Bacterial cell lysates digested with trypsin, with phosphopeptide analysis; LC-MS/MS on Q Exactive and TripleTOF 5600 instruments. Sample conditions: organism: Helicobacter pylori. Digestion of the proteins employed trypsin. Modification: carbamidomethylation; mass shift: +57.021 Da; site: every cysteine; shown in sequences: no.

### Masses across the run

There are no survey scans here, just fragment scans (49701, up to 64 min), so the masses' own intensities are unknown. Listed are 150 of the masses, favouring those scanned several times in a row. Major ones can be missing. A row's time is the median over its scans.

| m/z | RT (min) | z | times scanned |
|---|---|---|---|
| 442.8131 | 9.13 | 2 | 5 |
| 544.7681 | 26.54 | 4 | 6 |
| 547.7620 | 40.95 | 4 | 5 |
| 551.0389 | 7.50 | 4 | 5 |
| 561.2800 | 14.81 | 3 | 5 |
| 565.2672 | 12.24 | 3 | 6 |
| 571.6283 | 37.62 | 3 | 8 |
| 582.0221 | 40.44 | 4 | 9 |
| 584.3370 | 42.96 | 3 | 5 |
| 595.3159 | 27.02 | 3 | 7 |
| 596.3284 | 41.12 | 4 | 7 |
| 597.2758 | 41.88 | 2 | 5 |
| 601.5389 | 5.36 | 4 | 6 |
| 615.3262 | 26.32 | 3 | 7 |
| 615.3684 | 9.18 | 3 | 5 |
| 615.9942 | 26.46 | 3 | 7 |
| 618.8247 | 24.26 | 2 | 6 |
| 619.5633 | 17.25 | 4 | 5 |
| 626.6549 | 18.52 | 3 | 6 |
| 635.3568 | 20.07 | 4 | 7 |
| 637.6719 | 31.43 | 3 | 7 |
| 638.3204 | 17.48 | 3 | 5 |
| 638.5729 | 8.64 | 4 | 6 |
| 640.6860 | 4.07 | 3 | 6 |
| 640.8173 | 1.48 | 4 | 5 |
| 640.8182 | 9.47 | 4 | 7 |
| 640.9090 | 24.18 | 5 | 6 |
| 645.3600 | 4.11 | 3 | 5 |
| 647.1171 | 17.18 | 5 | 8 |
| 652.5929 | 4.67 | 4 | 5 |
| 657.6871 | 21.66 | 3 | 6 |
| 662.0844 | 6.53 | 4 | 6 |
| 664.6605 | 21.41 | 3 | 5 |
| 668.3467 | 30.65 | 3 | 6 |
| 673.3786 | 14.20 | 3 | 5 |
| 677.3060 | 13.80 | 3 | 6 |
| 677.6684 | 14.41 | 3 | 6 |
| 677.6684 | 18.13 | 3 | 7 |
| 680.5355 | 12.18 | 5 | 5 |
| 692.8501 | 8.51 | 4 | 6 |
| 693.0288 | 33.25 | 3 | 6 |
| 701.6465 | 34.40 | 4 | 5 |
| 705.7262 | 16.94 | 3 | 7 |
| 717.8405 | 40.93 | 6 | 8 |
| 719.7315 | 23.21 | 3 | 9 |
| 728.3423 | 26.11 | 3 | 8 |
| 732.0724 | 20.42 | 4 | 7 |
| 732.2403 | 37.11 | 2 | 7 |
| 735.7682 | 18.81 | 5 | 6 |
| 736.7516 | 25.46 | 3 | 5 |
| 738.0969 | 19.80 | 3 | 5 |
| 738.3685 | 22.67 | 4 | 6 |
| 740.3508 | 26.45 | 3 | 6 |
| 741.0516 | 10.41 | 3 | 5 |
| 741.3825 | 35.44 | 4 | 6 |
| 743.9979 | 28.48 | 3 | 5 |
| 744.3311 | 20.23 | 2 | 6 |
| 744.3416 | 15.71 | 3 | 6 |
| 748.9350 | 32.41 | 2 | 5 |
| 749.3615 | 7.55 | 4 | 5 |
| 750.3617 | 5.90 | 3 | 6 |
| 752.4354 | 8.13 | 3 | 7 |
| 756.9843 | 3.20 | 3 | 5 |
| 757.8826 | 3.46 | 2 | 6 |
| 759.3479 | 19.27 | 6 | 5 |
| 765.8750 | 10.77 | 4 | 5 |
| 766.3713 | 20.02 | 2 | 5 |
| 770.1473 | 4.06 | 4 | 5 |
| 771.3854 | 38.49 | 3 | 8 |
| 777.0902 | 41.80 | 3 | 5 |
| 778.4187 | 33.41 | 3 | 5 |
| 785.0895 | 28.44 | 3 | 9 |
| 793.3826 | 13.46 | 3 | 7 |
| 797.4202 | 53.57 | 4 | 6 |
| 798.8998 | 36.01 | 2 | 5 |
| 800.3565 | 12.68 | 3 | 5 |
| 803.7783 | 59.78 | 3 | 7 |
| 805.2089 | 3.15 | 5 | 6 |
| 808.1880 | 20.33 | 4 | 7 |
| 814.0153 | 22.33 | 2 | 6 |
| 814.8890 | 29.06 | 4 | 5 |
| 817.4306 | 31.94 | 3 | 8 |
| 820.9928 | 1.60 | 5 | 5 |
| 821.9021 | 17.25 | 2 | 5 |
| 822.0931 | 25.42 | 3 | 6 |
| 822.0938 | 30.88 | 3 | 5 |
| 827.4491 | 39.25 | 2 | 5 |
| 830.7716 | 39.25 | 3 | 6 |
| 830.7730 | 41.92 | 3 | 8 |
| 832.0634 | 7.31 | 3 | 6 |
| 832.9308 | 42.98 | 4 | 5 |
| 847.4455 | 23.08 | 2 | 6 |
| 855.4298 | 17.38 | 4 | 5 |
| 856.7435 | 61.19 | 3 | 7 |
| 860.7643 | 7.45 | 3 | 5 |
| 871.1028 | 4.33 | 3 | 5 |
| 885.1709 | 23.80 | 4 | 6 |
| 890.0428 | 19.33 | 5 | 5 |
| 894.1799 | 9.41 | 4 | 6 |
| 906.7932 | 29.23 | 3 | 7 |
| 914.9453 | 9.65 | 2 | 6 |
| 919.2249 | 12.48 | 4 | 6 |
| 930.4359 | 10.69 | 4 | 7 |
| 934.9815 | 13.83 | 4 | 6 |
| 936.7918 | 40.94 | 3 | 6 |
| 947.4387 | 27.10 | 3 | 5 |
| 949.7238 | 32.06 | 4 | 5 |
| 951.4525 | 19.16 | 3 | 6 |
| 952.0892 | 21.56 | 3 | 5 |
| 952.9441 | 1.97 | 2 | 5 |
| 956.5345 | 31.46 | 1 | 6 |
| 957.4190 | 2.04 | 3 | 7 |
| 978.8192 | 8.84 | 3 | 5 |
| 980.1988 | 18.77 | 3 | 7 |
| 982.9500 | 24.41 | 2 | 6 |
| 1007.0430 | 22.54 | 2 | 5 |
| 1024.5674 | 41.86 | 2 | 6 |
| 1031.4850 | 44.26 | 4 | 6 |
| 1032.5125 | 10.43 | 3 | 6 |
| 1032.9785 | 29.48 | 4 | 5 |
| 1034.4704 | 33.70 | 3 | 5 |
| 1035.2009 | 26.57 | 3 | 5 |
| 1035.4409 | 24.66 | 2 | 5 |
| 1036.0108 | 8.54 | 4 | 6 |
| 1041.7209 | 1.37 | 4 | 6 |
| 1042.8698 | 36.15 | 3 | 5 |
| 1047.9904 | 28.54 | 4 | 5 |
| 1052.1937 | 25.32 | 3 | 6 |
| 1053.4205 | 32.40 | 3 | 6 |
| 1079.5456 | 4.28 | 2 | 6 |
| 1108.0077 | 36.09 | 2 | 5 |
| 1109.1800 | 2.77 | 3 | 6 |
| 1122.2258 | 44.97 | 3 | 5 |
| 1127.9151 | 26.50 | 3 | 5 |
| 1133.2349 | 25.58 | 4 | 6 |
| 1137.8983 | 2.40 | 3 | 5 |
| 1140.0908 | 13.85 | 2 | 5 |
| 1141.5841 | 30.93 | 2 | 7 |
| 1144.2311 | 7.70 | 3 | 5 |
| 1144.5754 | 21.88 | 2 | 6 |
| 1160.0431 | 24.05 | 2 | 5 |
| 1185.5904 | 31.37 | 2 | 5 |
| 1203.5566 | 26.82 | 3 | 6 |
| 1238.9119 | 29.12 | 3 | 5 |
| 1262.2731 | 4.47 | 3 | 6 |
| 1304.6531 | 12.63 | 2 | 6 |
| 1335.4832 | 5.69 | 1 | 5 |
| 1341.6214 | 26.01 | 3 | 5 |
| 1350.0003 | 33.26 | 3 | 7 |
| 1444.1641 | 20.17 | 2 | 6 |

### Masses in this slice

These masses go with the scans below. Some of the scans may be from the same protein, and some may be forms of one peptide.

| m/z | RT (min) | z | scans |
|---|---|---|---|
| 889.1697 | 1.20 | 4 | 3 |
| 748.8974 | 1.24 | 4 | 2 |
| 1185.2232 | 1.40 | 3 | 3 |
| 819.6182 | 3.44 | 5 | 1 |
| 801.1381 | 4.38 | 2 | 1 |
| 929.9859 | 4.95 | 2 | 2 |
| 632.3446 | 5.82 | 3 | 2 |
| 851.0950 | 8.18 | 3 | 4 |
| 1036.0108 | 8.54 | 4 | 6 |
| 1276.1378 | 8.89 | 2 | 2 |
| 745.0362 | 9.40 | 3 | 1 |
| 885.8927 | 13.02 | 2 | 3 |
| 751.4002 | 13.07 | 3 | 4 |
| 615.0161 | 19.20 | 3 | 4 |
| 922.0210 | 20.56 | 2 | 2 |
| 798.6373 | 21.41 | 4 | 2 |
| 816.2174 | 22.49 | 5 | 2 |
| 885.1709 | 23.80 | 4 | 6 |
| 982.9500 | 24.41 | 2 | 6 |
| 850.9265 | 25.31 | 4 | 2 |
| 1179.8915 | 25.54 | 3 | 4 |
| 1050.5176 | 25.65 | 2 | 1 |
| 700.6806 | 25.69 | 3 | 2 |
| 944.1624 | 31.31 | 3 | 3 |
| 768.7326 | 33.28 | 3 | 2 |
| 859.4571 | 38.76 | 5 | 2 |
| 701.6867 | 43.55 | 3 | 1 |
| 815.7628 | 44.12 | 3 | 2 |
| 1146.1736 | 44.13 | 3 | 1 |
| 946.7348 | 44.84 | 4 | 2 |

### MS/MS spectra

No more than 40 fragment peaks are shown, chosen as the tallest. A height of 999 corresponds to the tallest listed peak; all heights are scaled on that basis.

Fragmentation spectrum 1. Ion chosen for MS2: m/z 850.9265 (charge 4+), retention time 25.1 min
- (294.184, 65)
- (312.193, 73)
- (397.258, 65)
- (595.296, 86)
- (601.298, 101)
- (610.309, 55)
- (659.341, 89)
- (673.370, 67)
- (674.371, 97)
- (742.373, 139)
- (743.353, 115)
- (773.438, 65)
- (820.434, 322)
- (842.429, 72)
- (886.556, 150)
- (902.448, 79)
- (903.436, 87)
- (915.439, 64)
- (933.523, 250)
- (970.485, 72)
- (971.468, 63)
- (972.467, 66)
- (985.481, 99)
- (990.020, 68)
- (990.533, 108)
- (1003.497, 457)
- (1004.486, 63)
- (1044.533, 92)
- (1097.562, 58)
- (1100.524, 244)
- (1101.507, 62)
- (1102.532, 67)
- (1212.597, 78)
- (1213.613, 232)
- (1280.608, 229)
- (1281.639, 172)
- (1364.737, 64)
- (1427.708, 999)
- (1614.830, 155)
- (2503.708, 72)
Putative IDs:
1. KQGVLNM(+15.99)DTPLTTAETASVFSEMLFFEHLK - very likely, 90%
From: M3 family oligoendopeptidase (F7218_01730, A0A7K1NZH6)
Peaks accounted for:
- y3, 397.258
- y5, 673.370
- y6, 820.434
- y7, 933.523
- y11, 1427.708
- b8, 902.448
- b9, 1003.497
- b10, 1100.524
- b11, 1213.613
- b9-18, 985.481
- internal-TPL-18, 294.184
- internal-TPL, 312.193

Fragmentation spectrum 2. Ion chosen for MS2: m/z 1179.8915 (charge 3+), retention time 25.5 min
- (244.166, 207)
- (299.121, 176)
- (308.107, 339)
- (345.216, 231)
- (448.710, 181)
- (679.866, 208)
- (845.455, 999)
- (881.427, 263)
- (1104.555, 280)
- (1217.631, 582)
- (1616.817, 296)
Putative IDs:
1. FCPTGGISADNMHSYLNLENVLCVGGSWLTPK - toss-up, 60%
2. another sequence or form - toss-up, 40%
From: 2-dehydro-3-deoxy-phosphogluconate aldolase (F7218_06750, A0A7K1P1I2), if the peptide is right
Peaks accounted for:
- y2, 244.166
- y3, 345.216
- y8, 845.455
- y10, 1104.555
- y11, 1217.631
- b2, 308.107

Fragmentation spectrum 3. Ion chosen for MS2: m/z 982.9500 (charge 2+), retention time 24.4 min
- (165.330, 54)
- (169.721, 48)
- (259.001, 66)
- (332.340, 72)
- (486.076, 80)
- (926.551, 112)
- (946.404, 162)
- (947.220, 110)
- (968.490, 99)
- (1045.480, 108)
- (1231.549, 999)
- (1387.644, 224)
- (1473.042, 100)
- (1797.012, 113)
Putative IDs:
1. MGLFEGVWVCSFEEFK - very likely, 90%
From: DUF2130 domain-containing protein (HG562_05560, A0AAE7TRG5)
Peaks accounted for:
- y7, 946.404
- y8, 1045.480
- y9, 1231.549
- y11, 1387.644

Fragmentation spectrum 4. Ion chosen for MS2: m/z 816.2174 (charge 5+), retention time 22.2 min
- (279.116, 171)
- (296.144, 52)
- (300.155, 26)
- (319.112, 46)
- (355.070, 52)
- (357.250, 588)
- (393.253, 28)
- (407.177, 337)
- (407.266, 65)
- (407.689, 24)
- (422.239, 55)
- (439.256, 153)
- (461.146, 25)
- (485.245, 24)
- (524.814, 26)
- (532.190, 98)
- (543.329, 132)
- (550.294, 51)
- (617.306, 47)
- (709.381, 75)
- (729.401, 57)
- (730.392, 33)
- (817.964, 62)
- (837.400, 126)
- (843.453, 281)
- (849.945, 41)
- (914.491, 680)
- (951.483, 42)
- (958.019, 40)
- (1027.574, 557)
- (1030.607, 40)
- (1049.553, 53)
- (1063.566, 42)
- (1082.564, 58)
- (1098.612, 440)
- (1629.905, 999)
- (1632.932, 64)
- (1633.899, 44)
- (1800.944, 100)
Putative IDs:
1. MFQPLLDAYTDSTHLDETTHKPPINIALANWWPLK - toss-up, 45%
2. MFQPLLDAYTDSTHLDETTHKPPLNIALANWWPLK - toss-up, 45%
From: Alpha-(1,3)-fucosyltransferase (HG562_05210, A0AAE7TRI6)
Peaks accounted for under the best match:
- y3, 357.250
- y4, 543.329
- y5, 729.401
- y6, 843.453
- y7, 914.491
- y8, 1027.574
- y9, 1098.612
- y14, 1632.932
- b2, 279.116
- b3, 407.177
- b5, 617.306
- b6, 730.392
- internal-LDA, 300.155
- internal-PPIN, 422.239
- internal-PLLD, 439.256

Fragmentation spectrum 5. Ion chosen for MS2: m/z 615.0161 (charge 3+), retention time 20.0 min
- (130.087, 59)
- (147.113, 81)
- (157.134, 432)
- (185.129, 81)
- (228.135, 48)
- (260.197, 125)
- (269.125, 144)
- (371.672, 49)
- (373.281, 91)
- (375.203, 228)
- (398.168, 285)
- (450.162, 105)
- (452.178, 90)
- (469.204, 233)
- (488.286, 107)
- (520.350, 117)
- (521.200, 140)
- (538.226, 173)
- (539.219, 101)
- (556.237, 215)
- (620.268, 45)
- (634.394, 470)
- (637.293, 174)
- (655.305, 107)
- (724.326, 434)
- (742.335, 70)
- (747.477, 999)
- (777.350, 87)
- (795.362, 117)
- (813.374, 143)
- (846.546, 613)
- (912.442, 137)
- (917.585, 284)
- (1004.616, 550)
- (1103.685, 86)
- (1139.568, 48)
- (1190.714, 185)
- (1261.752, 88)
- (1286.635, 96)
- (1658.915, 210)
Putative IDs:
1. AIPGNEASVSAVLNFLIK - near certain, 99%
From: Ribonuclease J (rnj, P56185)
Peaks accounted for:
- y1, 147.113
- y2, 260.197
- y3, 373.281
- y4, 520.350
- y5, 634.394
- y6, 747.477
- y7, 846.546
- y8, 917.585
- y9, 1004.616
- y10, 1103.685
- y11, 1190.714
- y12, 1261.752
- y16, 1658.915
- b2, 185.129
- y1-17, 130.087
- a2, 157.134
- internal-LN, 228.135
- internal-PGN, 269.125
- internal-LNF, 375.203
- internal-PGNE, 398.168
- internal-PGNEA, 469.204
- internal-LNFL, 488.286
- internal-PGNEAS, 556.237

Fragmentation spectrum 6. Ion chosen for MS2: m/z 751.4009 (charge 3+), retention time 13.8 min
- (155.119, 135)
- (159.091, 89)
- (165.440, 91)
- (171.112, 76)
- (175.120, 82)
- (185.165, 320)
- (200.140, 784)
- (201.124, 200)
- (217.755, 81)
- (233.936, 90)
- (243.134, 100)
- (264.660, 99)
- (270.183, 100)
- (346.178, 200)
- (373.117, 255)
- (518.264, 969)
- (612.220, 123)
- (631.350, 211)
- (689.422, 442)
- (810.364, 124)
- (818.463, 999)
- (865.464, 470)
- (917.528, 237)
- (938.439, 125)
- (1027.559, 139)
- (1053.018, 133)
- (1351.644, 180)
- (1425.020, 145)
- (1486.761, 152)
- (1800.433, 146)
Putative IDs: not identified

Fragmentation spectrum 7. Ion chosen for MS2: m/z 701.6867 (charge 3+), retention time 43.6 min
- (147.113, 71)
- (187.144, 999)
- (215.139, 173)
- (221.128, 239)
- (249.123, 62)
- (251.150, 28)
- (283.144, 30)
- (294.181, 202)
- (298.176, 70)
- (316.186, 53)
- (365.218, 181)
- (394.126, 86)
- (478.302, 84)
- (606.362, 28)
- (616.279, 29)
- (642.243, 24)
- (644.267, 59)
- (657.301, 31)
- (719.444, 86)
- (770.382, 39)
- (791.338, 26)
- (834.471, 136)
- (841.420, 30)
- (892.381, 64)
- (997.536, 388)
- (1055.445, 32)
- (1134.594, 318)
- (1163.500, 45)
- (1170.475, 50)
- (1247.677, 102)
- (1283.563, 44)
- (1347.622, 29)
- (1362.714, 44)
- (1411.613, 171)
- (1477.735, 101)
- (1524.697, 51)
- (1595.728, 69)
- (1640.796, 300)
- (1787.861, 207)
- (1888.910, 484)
Putative IDs:
1. TLTFYDDLHYDLQIAFK - near certain, 99%
From: Membrane protein insertase YidC (yidC, A0AAE7TRM3)
Peaks accounted for:
- y1, 147.113
- y2, 294.181
- y3, 365.218
- y4, 478.302
- y5, 606.362
- y6, 719.444
- y7, 834.471
- y8, 997.536
- y9, 1134.594
- y10, 1247.677
- y11, 1362.714
- y12, 1477.735
- y13, 1640.796
- y14, 1787.861
- y15, 1888.910
- b2, 215.139
- b3, 316.186
- b3-18, 298.176
- a2, 187.144
- internal-TF-28, 221.128
- internal-TF, 249.123
- internal-LH, 251.150
- internal-YDD, 394.126

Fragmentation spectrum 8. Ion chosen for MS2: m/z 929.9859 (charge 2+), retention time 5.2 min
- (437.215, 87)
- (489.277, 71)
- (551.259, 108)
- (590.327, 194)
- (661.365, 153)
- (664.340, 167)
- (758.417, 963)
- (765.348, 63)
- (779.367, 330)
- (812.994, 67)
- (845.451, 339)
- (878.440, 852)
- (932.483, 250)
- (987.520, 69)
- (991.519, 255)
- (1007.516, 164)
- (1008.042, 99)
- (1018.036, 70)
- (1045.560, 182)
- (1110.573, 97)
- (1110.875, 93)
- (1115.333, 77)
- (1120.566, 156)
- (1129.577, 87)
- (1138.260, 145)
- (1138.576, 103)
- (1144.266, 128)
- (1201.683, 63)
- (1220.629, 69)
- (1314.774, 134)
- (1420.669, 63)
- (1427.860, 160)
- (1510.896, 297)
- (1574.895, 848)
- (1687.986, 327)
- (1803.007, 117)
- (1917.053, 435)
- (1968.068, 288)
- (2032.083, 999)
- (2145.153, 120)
Putative IDs: not identified

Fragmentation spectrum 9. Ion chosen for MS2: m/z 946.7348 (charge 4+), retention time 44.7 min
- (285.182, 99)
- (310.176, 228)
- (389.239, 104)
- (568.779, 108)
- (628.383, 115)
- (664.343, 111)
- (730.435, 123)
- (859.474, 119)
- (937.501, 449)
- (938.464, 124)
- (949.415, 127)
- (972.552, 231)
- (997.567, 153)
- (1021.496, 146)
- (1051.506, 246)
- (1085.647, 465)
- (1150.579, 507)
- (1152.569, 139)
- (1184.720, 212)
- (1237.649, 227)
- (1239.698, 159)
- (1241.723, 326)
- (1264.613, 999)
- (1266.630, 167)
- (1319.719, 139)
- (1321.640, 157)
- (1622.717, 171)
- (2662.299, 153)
Putative IDs:
1. DLNSEHIEIVNPEMPLATINEDAQLNFSLIIYK - toss-up, 60%
2. another sequence or form - toss-up, 40%
From: a variant or close relative of DNA-directed RNA polymerase subunit alpha (rpoA, Q9ZJT5), if the peptide is right
Peaks accounted for:
- y2, 310.176
- y8, 997.567
- b9, 1051.506
- b10, 1150.579
- b11, 1264.613

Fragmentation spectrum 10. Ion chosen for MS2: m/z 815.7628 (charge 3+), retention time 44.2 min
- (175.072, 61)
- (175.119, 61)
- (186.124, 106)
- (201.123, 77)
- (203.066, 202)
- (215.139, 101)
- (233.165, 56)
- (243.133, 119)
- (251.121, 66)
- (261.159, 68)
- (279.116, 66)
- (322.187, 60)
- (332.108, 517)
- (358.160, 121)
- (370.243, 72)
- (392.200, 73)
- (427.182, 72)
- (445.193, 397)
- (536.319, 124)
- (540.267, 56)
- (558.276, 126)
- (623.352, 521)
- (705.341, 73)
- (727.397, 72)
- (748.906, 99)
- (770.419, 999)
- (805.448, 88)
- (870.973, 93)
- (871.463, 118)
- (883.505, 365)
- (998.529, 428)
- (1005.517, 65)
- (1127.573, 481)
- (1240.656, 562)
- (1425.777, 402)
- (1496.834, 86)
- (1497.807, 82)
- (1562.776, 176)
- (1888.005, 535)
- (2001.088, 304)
Putative IDs:
1. SDELLFMLAGKLEDIFSTLFR - near certain, 99%
From: M3 family oligoendopeptidase (F7218_01730, A0A7K1NZH6)
Peaks accounted for:
- y1, 175.119
- y2, 322.187
- y4, 536.319
- y5, 623.352
- y6, 770.419
- y7, 883.505
- y8, 998.529
- y9, 1127.573
- y10, 1240.656
- y12, 1425.777
- y13(2+), 748.906
- y14(2+), 805.448
- y15(2+), 870.973
- y16, 1888.005
- y17, 2001.088
- b2, 203.066
- b3, 332.108
- b4, 445.193
- b5, 558.276
- b6, 705.341
- b14, 1562.776
- b4-18, 427.182
- b5-18, 540.267
- a2, 175.072
- internal-GK, 186.124
- internal-TL, 215.139
- internal-LF-28, 233.165
- internal-EL, 243.133
- internal-FM-28, 251.121
- internal-LF, 261.159
- internal-FM, 279.116
- internal-DEL, 358.160
- internal-LAGK, 370.243
- internal-LFM, 392.200

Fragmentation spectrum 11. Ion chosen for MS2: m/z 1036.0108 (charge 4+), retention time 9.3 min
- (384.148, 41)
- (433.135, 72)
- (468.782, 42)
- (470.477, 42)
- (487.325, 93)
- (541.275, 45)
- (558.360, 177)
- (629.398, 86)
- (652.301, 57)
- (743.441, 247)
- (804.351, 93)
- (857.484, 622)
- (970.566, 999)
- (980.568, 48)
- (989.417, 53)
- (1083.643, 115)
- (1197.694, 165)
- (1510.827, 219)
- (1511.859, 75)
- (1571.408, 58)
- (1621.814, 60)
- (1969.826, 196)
Putative IDs: unidentified

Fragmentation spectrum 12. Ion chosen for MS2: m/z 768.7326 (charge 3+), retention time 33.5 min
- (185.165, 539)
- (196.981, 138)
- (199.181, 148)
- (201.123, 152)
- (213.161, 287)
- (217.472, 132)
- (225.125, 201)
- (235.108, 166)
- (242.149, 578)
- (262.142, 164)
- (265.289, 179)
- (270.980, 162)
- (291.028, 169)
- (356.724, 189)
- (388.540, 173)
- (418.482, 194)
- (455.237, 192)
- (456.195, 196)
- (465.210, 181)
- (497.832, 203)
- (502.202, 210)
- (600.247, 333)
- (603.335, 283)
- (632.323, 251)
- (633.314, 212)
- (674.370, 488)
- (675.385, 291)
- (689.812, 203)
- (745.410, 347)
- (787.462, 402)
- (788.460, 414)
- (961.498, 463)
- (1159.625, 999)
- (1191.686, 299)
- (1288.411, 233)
Putative IDs:
1. IQLDM(+15.99)VSWGVGSDLLADIIDK - very likely, 90%
From: Hop family outer membrane protein HopE (hopE, A0A0L0Q522)
Peaks accounted for:
- y2, 262.142
- y5, 603.335
- y6, 674.370
- y7, 787.462
- y11, 1159.625
- b2, 242.149
- b2-17, 225.125

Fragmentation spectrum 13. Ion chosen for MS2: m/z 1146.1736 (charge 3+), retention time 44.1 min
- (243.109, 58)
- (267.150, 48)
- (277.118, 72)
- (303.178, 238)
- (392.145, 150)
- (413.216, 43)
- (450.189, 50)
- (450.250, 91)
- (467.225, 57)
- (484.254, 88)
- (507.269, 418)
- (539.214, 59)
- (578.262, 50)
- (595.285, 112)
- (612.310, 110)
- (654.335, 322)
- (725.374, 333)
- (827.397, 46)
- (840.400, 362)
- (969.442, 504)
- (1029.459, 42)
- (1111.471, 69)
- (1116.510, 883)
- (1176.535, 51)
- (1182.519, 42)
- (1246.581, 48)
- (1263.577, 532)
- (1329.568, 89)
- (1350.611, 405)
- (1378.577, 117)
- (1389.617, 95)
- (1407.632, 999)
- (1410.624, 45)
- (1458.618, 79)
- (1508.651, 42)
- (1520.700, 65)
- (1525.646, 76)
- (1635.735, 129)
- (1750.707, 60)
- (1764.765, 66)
Putative IDs:
1. GLNQAGASQSDFSDFFEDLGSFFEDAFGFGAR - near certain, 99%
From: Chaperone protein DnaJ (dnaJ, A0AB73QFQ2)
Peaks accounted for:
- y3, 303.178
- y4, 450.250
- y5, 507.269
- y6, 654.335
- y7, 725.374
- y8, 840.400
- y9, 969.442
- y10, 1116.510
- y12, 1350.611
- y13, 1407.632
- y14, 1520.700
- y15, 1635.735
- y16, 1764.765
- b4, 413.216
- b5, 484.254
- b7, 612.310
- b9, 827.397
- b11, 1029.459
- b12, 1176.535
- b13, 1263.577
- b14, 1378.577
- b15, 1525.646
- y13-18, 1389.617
- b3-18, 267.150
- b5-17, 467.225
- b7-17, 595.285
- b15-17, 1508.651
- internal-NQ, 243.109
- internal-FE, 277.118
- internal-FED, 392.145
- internal-DFFE, 539.214

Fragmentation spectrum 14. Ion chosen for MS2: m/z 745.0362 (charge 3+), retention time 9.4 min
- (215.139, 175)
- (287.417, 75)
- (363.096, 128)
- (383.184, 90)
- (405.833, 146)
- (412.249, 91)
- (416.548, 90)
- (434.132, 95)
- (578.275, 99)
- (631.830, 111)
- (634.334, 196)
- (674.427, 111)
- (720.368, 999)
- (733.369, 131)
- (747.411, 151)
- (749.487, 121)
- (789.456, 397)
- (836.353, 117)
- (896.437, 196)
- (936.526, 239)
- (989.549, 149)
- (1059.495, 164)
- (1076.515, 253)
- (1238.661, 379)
Putative IDs:
1. VIQELDLFESYYAEIDASK - toss-up, 60%
2. another sequence or form - toss-up, 40%
From: a variant or close relative of Phenylalanine--tRNA ligase beta subunit (pheT, P56145), if the peptide is right
Peaks accounted for:
- y7, 733.369
- y8, 896.437
- y9, 1059.495

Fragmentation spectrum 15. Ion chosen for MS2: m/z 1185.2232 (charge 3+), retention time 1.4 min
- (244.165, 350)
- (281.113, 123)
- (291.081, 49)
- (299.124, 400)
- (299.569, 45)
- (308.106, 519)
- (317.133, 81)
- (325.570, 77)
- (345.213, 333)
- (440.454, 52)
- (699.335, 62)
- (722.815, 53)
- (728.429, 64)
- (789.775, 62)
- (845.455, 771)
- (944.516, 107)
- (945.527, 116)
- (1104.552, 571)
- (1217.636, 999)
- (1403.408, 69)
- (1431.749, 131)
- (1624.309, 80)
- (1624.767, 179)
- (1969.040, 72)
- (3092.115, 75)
Putative IDs:
1. FCPTGGISADNM(+15.99)HSYLNLENVLCVGGSWLTPK - toss-up, 60%
2. another sequence or form - toss-up, 40%
From: 2-dehydro-3-deoxy-phosphogluconate aldolase (F7218_06750, A0A7K1P1I2), if the peptide is right
Peaks accounted for:
- y2, 244.165
- y3, 345.213
- y8, 845.455
- y9, 944.516
- y10, 1104.552
- y11, 1217.636
- b2, 308.106
- y9 13C, 945.527

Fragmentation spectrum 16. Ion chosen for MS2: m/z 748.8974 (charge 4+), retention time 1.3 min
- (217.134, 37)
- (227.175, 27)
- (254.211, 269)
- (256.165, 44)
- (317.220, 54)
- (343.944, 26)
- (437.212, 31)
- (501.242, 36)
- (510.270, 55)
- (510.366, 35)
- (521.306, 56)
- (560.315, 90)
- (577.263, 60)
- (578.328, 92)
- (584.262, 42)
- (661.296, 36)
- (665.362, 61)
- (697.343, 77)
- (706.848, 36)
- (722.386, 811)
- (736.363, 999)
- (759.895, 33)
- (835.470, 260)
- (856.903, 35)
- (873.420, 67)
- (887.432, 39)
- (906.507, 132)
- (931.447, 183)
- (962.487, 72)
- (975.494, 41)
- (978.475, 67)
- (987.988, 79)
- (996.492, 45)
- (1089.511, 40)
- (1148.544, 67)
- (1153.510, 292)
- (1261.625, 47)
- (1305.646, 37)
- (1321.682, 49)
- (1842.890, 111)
Putative IDs:
1. IADFLSEKPNYHVMQSIIAIGSGGFLGK - very likely, 90%
From: Peptidoglycan glycosyltransferase MrdB (mrdB, P56098)
Peaks accounted for:
- y3, 317.220
- y5, 521.306
- y6, 578.328
- y7, 665.362
- y8, 722.386
- y9, 835.470
- y10, 906.507
- b5, 560.315
- b15(2+), 887.432
- b11-17, 1261.625
- b16-18, 1842.890
- b17-18(2+), 978.475
Looks chimeric with: VVGFGANHLIEAIELEDHPFFVGVQFHPEFTSR (5+), giving b3 256.165, y4 510.270, y6 736.363, y7 873.420

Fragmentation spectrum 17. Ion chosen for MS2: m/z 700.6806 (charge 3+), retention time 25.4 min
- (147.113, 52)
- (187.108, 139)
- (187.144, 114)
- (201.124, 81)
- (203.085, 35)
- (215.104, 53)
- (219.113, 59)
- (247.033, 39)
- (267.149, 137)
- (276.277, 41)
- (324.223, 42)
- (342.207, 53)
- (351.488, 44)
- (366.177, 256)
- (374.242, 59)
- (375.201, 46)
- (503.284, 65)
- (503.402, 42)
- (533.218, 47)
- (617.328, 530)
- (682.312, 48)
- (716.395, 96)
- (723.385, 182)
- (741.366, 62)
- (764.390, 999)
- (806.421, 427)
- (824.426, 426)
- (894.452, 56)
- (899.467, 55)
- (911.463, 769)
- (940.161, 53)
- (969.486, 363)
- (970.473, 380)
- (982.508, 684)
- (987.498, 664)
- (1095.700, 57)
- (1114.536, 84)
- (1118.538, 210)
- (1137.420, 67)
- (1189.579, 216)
Putative IDs:
1. DLHPFLTYMAFFNENLK - near certain, 99%
From: HrgA protein (HGK51_04165, A0ABD7CCY7)
Peaks accounted for:
- y1, 147.113
- y3, 374.242
- y4, 503.284
- y5, 617.328
- y6, 764.390
- y7, 911.463
- y8, 982.508
- b3, 366.177
- b6, 723.385
- b7, 824.426
- b8, 987.498
- b9, 1118.538
- b10, 1189.579
- y7-17, 894.452
- b7-18, 806.421
- b8-18, 969.486
- a2, 201.124
- internal-MA, 203.085
- internal-AF, 219.113

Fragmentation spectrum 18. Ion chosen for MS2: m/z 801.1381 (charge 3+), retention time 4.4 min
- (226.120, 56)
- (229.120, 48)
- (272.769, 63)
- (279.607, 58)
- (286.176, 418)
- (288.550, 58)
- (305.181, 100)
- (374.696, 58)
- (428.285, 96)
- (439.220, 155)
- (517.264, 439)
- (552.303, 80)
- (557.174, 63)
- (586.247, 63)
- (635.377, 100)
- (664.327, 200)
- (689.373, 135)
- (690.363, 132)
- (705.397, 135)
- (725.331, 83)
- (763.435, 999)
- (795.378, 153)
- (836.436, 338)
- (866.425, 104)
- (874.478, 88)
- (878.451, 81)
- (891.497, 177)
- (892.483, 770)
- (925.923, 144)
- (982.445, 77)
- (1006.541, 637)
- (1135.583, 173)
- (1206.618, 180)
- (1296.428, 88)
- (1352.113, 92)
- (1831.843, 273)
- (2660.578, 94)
Putative IDs: unassigned

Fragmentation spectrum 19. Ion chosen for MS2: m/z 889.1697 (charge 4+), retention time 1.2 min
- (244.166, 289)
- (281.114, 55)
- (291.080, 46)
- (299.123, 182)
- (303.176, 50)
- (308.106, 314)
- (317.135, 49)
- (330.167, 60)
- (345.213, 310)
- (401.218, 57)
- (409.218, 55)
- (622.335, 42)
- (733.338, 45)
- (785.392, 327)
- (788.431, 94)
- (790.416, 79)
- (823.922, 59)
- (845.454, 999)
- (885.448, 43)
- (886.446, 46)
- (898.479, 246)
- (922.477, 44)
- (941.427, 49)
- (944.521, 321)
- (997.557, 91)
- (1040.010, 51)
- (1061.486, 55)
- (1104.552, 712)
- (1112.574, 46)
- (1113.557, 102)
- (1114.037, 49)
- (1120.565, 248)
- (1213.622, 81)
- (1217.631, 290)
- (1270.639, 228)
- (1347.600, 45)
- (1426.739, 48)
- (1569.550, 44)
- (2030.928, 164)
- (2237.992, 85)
Putative IDs:
1. FCPTGGISADNM(+15.99)HSYLNLENVLCVGGSWLTPK - very likely, 90%
From: 2-dehydro-3-deoxy-phosphogluconate aldolase (F7218_06750, A0A7K1P1I2)
Peaks accounted for:
- y2, 244.166
- y3, 345.213
- y7, 788.431
- y8, 845.454
- y9, 944.521
- y10, 1104.552
- y11, 1217.631
- b2, 308.106
- b7, 733.338
- y16-17(2+), 885.448
- internal-WLT, 401.218

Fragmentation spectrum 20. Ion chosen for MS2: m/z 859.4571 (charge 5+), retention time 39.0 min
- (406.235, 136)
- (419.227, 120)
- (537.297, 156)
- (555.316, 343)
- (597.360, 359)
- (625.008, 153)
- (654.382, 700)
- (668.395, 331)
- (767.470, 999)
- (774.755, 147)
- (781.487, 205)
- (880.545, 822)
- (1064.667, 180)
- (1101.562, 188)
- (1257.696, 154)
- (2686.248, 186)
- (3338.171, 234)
Putative IDs:
1. VAIGDVVIILAYASMNEDEINAHKPCIVLVDGKNEILEK - toss-up, 60%
2. another sequence or form - toss-up, 40%
From: Aspartate 1-decarboxylase (panD, A0A7K1NZQ8), if the peptide is right
Peaks accounted for:
- y11, 1257.696
- b6, 555.316
- b7, 654.382
- b8, 767.470
- b9, 880.545
- b11, 1064.667
- b6-18, 537.297
- internal-LAYA, 419.227

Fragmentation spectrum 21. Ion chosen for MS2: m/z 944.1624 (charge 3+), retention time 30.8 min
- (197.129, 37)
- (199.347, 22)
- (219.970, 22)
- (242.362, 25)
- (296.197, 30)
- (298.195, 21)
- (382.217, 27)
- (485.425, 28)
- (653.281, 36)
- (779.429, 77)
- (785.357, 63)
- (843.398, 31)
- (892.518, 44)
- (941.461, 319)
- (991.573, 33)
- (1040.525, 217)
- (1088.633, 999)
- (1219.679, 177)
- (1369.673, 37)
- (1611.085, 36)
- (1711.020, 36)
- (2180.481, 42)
Putative IDs:
1. EHYQQVGVVITDLEMPVISGFEVLK - very likely, 90%
From: Chemotaxis protein CheV (F7218_05650, A0A3S9KDF8)
Peaks accounted for:
- y7, 779.429
- y8, 892.518
- y9, 991.573
- y10, 1088.633
- y11, 1219.679
- b6, 785.357
- b8, 941.461
- b9, 1040.525
- b12, 1369.673
- internal-PV, 197.129

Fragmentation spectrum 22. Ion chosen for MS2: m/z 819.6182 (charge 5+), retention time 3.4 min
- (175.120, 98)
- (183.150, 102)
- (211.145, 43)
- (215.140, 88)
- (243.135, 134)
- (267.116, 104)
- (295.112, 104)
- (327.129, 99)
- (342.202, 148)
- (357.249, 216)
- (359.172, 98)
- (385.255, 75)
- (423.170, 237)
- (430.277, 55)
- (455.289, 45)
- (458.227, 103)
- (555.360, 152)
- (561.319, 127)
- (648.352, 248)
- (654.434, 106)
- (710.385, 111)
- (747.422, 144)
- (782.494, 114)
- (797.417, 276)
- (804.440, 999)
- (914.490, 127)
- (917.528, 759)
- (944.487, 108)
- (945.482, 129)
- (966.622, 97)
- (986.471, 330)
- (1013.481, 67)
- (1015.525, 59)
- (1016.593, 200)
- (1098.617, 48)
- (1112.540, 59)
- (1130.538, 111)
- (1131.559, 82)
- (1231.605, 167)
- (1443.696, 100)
Putative IDs:
1. M(+15.99)FQPLLDAYTDSTHLDETTHKPPINIALANWWPLK at M+1 - long shot, 30%
2. M(+15.99)FQPLLDAYTDSTHLDETTHKPPLNIALANWWPLK at M+1 - long shot, 30%
3. another sequence or form - toss-up, 40%
From: Alpha-(1,3)-fucosyltransferase (HG562_05210, A0AAE7TRI6), if the peptide is right
Peaks accounted for under the best match:
- y3, 357.249
- y7, 914.490
- y9, 1098.617
- b2, 295.112
- b3, 423.170
- b3-64, 359.172
- b7-64, 797.417
- a2, 267.116

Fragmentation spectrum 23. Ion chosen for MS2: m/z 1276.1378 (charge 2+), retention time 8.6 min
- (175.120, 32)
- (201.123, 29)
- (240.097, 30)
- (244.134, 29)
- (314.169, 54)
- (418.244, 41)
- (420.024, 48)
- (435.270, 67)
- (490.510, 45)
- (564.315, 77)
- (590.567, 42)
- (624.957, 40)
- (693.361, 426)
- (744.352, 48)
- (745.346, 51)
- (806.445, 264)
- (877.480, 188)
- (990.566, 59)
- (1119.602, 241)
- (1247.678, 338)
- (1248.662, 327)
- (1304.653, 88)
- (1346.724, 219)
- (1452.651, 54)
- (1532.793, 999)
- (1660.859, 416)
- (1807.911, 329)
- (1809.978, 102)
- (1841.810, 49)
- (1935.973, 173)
Putative IDs:
1. AELSSQQFQGEVQELAIEEFLR - near certain, 99%
From: DUF2130 domain-containing protein (HG562_05560, A0AAE7TRG5)
Peaks accounted for:
- y1, 175.120
- y3, 435.270
- y4, 564.315
- y5, 693.361
- y6, 806.445
- y7, 877.480
- y8, 990.566
- y9, 1119.602
- y10, 1247.678
- y11, 1346.724
- y13, 1532.793
- y14, 1660.859
- y15, 1807.911
- y16, 1935.973
- b3, 314.169
- b7, 744.352
- y3-17, 418.244
- internal-LS, 201.123

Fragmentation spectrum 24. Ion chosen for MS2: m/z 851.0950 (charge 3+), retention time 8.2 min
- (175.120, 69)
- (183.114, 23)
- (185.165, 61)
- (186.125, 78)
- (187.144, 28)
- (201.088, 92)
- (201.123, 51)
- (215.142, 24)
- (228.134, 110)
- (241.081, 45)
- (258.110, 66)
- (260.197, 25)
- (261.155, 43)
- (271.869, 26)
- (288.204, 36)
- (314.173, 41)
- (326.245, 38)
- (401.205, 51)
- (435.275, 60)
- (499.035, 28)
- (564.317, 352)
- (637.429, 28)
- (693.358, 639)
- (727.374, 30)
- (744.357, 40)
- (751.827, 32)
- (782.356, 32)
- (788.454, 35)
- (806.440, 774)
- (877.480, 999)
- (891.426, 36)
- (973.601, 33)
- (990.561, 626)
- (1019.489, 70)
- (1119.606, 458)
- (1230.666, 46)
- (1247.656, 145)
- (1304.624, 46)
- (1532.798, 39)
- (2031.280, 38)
The same neutral mass as scan 23, at another charge and at about the same time. The peaks in common include scan 23's y4, y5, y6, y7, y8, y9, y10 and y13.
Putative IDs:
1. AELSSQQFQGEVQELAIEEFLR - near certain, 99%
From: DUF2130 domain-containing protein (HG562_05560, A0AAE7TRG5)
Peaks accounted for:
- y1, 175.120
- y2, 288.204
- y3, 435.275
- y4, 564.317
- y5, 693.358
- y6, 806.440
- y7, 877.480
- y8, 990.561
- y9, 1119.606
- y10, 1247.656
- y13, 1532.798
- b2, 201.088
- b3, 314.173
- b4, 401.205
- b7, 744.357
- b8, 891.426
- b9, 1019.489
- b12, 1304.624
- internal-LS-18, 183.114
- internal-LS, 201.123
- internal-VQ, 228.134
- internal-QE, 258.110

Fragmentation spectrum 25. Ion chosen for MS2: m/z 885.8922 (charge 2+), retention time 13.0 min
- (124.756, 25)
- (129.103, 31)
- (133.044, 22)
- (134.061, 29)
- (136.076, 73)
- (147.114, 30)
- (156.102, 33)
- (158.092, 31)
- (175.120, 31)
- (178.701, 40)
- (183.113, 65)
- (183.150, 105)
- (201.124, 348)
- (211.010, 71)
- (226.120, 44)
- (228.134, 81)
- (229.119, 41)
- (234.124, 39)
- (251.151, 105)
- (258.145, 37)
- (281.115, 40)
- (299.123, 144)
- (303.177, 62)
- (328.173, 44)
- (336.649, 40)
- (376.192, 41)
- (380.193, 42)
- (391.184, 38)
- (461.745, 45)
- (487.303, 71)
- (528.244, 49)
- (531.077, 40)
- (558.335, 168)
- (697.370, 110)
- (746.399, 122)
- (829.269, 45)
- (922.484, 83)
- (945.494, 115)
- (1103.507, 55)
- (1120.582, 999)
Putative IDs: unassigned

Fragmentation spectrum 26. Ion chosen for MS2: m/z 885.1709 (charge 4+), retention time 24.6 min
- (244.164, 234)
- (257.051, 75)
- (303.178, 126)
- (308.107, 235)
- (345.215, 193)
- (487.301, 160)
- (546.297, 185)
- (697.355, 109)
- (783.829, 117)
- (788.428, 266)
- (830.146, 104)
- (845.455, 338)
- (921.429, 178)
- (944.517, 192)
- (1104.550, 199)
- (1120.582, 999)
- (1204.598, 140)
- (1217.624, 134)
Relative to scan 19, the neutral mass is about 16.00 Da lighter. Recurring here: that scan's b2, y2, y3, y7, y8, y9, y10 and y11.
Putative IDs:
1. FCPTGGISADNMHSYLNLENVLCVGGSWLTPK - very likely, 90%
From: 2-dehydro-3-deoxy-phosphogluconate aldolase (F7218_06750, A0A7K1P1I2)
Peaks accounted for:
- y2, 244.164
- y3, 345.215
- y7, 788.428
- y8, 845.455
- y9, 944.517
- y10, 1104.550
- y11, 1217.624
- b2, 308.107

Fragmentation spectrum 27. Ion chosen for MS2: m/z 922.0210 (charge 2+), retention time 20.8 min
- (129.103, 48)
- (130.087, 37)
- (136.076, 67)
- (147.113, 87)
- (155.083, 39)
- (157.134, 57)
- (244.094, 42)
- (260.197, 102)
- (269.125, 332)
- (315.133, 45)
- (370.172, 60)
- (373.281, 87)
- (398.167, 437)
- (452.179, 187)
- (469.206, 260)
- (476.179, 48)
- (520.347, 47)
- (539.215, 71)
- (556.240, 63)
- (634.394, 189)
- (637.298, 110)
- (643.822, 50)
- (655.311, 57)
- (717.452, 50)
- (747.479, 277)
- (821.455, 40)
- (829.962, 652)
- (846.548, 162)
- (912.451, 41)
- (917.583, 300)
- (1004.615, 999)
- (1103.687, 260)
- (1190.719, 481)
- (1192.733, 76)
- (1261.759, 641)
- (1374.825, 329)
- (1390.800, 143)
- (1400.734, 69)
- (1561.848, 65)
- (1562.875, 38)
Same neutral mass as scan 5, in a different charge state. Recurring here: scan 5's y5, y6, y7, y8, y9, y10, y11 and y12.
Putative IDs:
1. AIPGNEASVSAVLNFLIK - near certain, 99%
From: Ribonuclease J (rnj, P56185)
Peaks accounted for:
- y1, 147.113
- y2, 260.197
- y3, 373.281
- y4, 520.347
- y5, 634.394
- y6, 747.479
- y7, 846.548
- y8, 917.583
- y9, 1004.615
- y10, 1103.687
- y11, 1190.719
- y12, 1261.759
- y13, 1390.800
- y16(2+), 829.962
- y1-18, 129.103
- y1-17, 130.087
- y16-17(2+), 821.455
- a2, 157.134
- internal-PG, 155.083
- internal-NE, 244.094
- internal-PGN, 269.125
- internal-NEA, 315.133
- internal-PGNE, 398.167
- internal-PGNEA, 469.206
- internal-PGNEAS, 556.240

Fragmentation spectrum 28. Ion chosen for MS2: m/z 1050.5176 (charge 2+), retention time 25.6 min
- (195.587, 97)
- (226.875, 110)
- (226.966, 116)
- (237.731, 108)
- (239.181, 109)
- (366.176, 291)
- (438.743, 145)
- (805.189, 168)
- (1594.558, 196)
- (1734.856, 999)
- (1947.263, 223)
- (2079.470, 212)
Putative IDs:
1. DLHPFLTYMAFFNENLK - toss-up, 60%
2. another sequence or form - toss-up, 40%
From: HrgA protein (HGK51_04165, A0ABD7CCY7), if the peptide is right
Peaks accounted for:
- y14, 1734.856
- b3, 366.176

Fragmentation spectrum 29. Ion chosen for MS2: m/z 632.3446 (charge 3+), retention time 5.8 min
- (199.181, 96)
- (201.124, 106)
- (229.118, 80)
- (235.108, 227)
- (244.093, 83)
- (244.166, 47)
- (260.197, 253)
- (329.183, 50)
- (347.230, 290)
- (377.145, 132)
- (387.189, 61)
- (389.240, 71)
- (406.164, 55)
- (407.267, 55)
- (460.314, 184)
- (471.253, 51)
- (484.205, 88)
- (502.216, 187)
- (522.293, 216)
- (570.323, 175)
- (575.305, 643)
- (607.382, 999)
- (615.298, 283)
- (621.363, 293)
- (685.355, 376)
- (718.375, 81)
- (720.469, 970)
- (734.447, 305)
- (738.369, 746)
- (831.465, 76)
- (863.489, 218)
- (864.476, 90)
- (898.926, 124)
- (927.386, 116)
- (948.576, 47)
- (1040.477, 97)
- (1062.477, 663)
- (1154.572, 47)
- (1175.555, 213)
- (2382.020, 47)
Putative IDs:
1. KDNLVDFDDLLFLSLK - near certain, 99%
From: DNA 3'-5' helicase (uvrD, A0A7K1NZJ7)
Peaks accounted for:
- y2, 260.197
- y3, 347.230
- y4, 460.314
- y5, 607.382
- y6, 720.469
- y8, 948.576
- b4, 471.253
- b5, 570.323
- b6, 685.355
- b9, 1062.477
- b10, 1175.555
- internal-LS, 201.124
- internal-DL, 229.118
Looks chimeric with: LGDTDLIAEVEHDYTIYGEELK (4+), giving b4 387.189, y3 389.240, b5 502.216, y5 575.305, b6 615.298, y6 738.369

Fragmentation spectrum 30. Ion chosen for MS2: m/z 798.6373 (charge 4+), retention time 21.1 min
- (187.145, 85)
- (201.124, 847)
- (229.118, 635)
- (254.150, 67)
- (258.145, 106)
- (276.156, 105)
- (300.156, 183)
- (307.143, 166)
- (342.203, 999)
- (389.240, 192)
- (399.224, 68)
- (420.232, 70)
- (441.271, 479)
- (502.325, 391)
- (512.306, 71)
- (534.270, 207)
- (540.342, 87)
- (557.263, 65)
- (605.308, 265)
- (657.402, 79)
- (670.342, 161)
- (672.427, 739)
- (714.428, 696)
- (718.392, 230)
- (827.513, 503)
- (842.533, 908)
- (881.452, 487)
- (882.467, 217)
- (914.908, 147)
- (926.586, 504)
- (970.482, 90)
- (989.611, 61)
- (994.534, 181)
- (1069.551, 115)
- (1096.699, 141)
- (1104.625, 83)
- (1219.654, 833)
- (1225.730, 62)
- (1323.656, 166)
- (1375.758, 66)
Putative IDs:
1. EVIGSEFAKETHLM(+15.99)EFEEGYSTSAIIEK at M+1 - toss-up, 60%
2. another sequence or form - toss-up, 40%
From: Bifunctional protein HldE (hldE, O25529), if the peptide is right
Peaks accounted for:
- y2, 276.156
- y3, 389.240
- y4, 502.325
- b2, 229.118
- b3, 342.203
- b4, 399.224
- y2-18, 258.145
- a2, 201.124

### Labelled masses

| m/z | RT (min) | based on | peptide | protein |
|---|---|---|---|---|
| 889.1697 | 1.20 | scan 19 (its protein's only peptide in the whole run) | FCPTGGISADNM(+15.99)HSYLNLENVLCVGGSWLTPK | 2-dehydro-3-deoxy-phosphogluconate aldolase (A0A7K1P1I2) (rests on one peptide) |
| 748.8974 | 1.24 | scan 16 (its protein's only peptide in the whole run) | IADFLSEKPNYHVMQSIIAIGSGGFLGK | mrdB (rests on one peptide) |
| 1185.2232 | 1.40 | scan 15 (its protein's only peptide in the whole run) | FCPTGGISADNM(+15.99)HSYLNLENVLCVGGSWLTPK (uncertain) | 2-dehydro-3-deoxy-phosphogluconate aldolase (A0A7K1P1I2), if the peptide is right (rests on one peptide) |
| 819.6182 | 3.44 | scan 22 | M(+15.99)FQPLLDAYTDSTHLDETTHKPPINIALANWWPLK at M+1 (only a guess) | Alpha-(1,3)-fucosyltransferase (A0AAE7TRI6), if the peptide is right |
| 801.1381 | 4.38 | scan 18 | unlabelled | - |
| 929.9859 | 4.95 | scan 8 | unlabelled | - |
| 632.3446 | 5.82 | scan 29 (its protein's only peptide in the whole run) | KDNLVDFDDLLFLSLK | uvrD (rests on one peptide) |
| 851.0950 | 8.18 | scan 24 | AELSSQQFQGEVQELAIEEFLR | DUF2130 domain-containing protein (A0AAE7TRG5) |
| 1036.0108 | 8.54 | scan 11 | unlabelled | - |
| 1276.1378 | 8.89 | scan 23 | AELSSQQFQGEVQELAIEEFLR | DUF2130 domain-containing protein (A0AAE7TRG5) |
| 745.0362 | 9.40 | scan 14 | VIQELDLFESYYAEIDASK (uncertain) | a variant or close relative of pheT, if the peptide is right |
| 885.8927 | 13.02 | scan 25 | unlabelled | - |
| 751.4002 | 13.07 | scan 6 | unlabelled | - |
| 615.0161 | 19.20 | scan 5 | AIPGNEASVSAVLNFLIK | rnj |
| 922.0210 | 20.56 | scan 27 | AIPGNEASVSAVLNFLIK | rnj |
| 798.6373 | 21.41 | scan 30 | EVIGSEFAKETHLM(+15.99)EFEEGYSTSAIIEK at M+1 (uncertain) | hldE, if the peptide is right |
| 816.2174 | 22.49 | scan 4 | MFQPLLDAYTDSTHLDETTHKPPINIALANWWPLK (I or L uncertain) | Alpha-(1,3)-fucosyltransferase (A0AAE7TRI6) |
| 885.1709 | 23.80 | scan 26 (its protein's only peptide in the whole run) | FCPTGGISADNMHSYLNLENVLCVGGSWLTPK | 2-dehydro-3-deoxy-phosphogluconate aldolase (A0A7K1P1I2) (rests on one peptide) |
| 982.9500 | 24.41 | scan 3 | MGLFEGVWVCSFEEFK | DUF2130 domain-containing protein (A0AAE7TRG5) |
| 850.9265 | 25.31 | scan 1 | KQGVLNM(+15.99)DTPLTTAETASVFSEMLFFEHLK | M3 family oligoendopeptidase (A0A7K1NZH6) |
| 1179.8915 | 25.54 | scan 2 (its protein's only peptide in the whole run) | FCPTGGISADNMHSYLNLENVLCVGGSWLTPK (uncertain) | 2-dehydro-3-deoxy-phosphogluconate aldolase (A0A7K1P1I2), if the peptide is right (rests on one peptide) |
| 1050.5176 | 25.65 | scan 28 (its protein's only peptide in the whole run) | DLHPFLTYMAFFNENLK (uncertain) | HrgA protein (A0ABD7CCY7), if the peptide is right (rests on one peptide) |
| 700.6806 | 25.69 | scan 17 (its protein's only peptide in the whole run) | DLHPFLTYMAFFNENLK | HrgA protein (A0ABD7CCY7) (rests on one peptide) |
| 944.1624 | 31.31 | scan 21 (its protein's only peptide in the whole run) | EHYQQVGVVITDLEMPVISGFEVLK | Chemotaxis protein CheV (A0A3S9KDF8) (rests on one peptide) |
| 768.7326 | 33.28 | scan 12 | IQLDM(+15.99)VSWGVGSDLLADIIDK | hopE |
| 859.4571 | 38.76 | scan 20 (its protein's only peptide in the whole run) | VAIGDVVIILAYASMNEDEINAHKPCIVLVDGKNEILEK (uncertain) | panD, if the peptide is right (rests on one peptide) |
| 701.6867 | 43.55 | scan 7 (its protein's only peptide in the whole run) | TLTFYDDLHYDLQIAFK | yidC (rests on one peptide) |
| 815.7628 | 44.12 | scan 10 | SDELLFMLAGKLEDIFSTLFR | M3 family oligoendopeptidase (A0A7K1NZH6) |
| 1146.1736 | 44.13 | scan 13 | GLNQAGASQSDFSDFFEDLGSFFEDAFGFGAR | dnaJ |
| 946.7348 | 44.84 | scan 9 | DLNSEHIEIVNPEMPLATINEDAQLNFSLIIYK (uncertain) | a variant or close relative of rpoA, if the peptide is right |

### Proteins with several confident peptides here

- Scans 1 and 10: 2 peptides of M3 family oligoendopeptidase (F7218_01730, A0A7K1NZH6). These scans cover residues 381-410 and 415-435 of its 578 residues.
- Scans 3, 23 and 24: 2 peptides of DUF2130 domain-containing protein (HG562_05560, A0AAE7TRG5). These scans cover residues 204-225 and 304-319 of its 433 residues.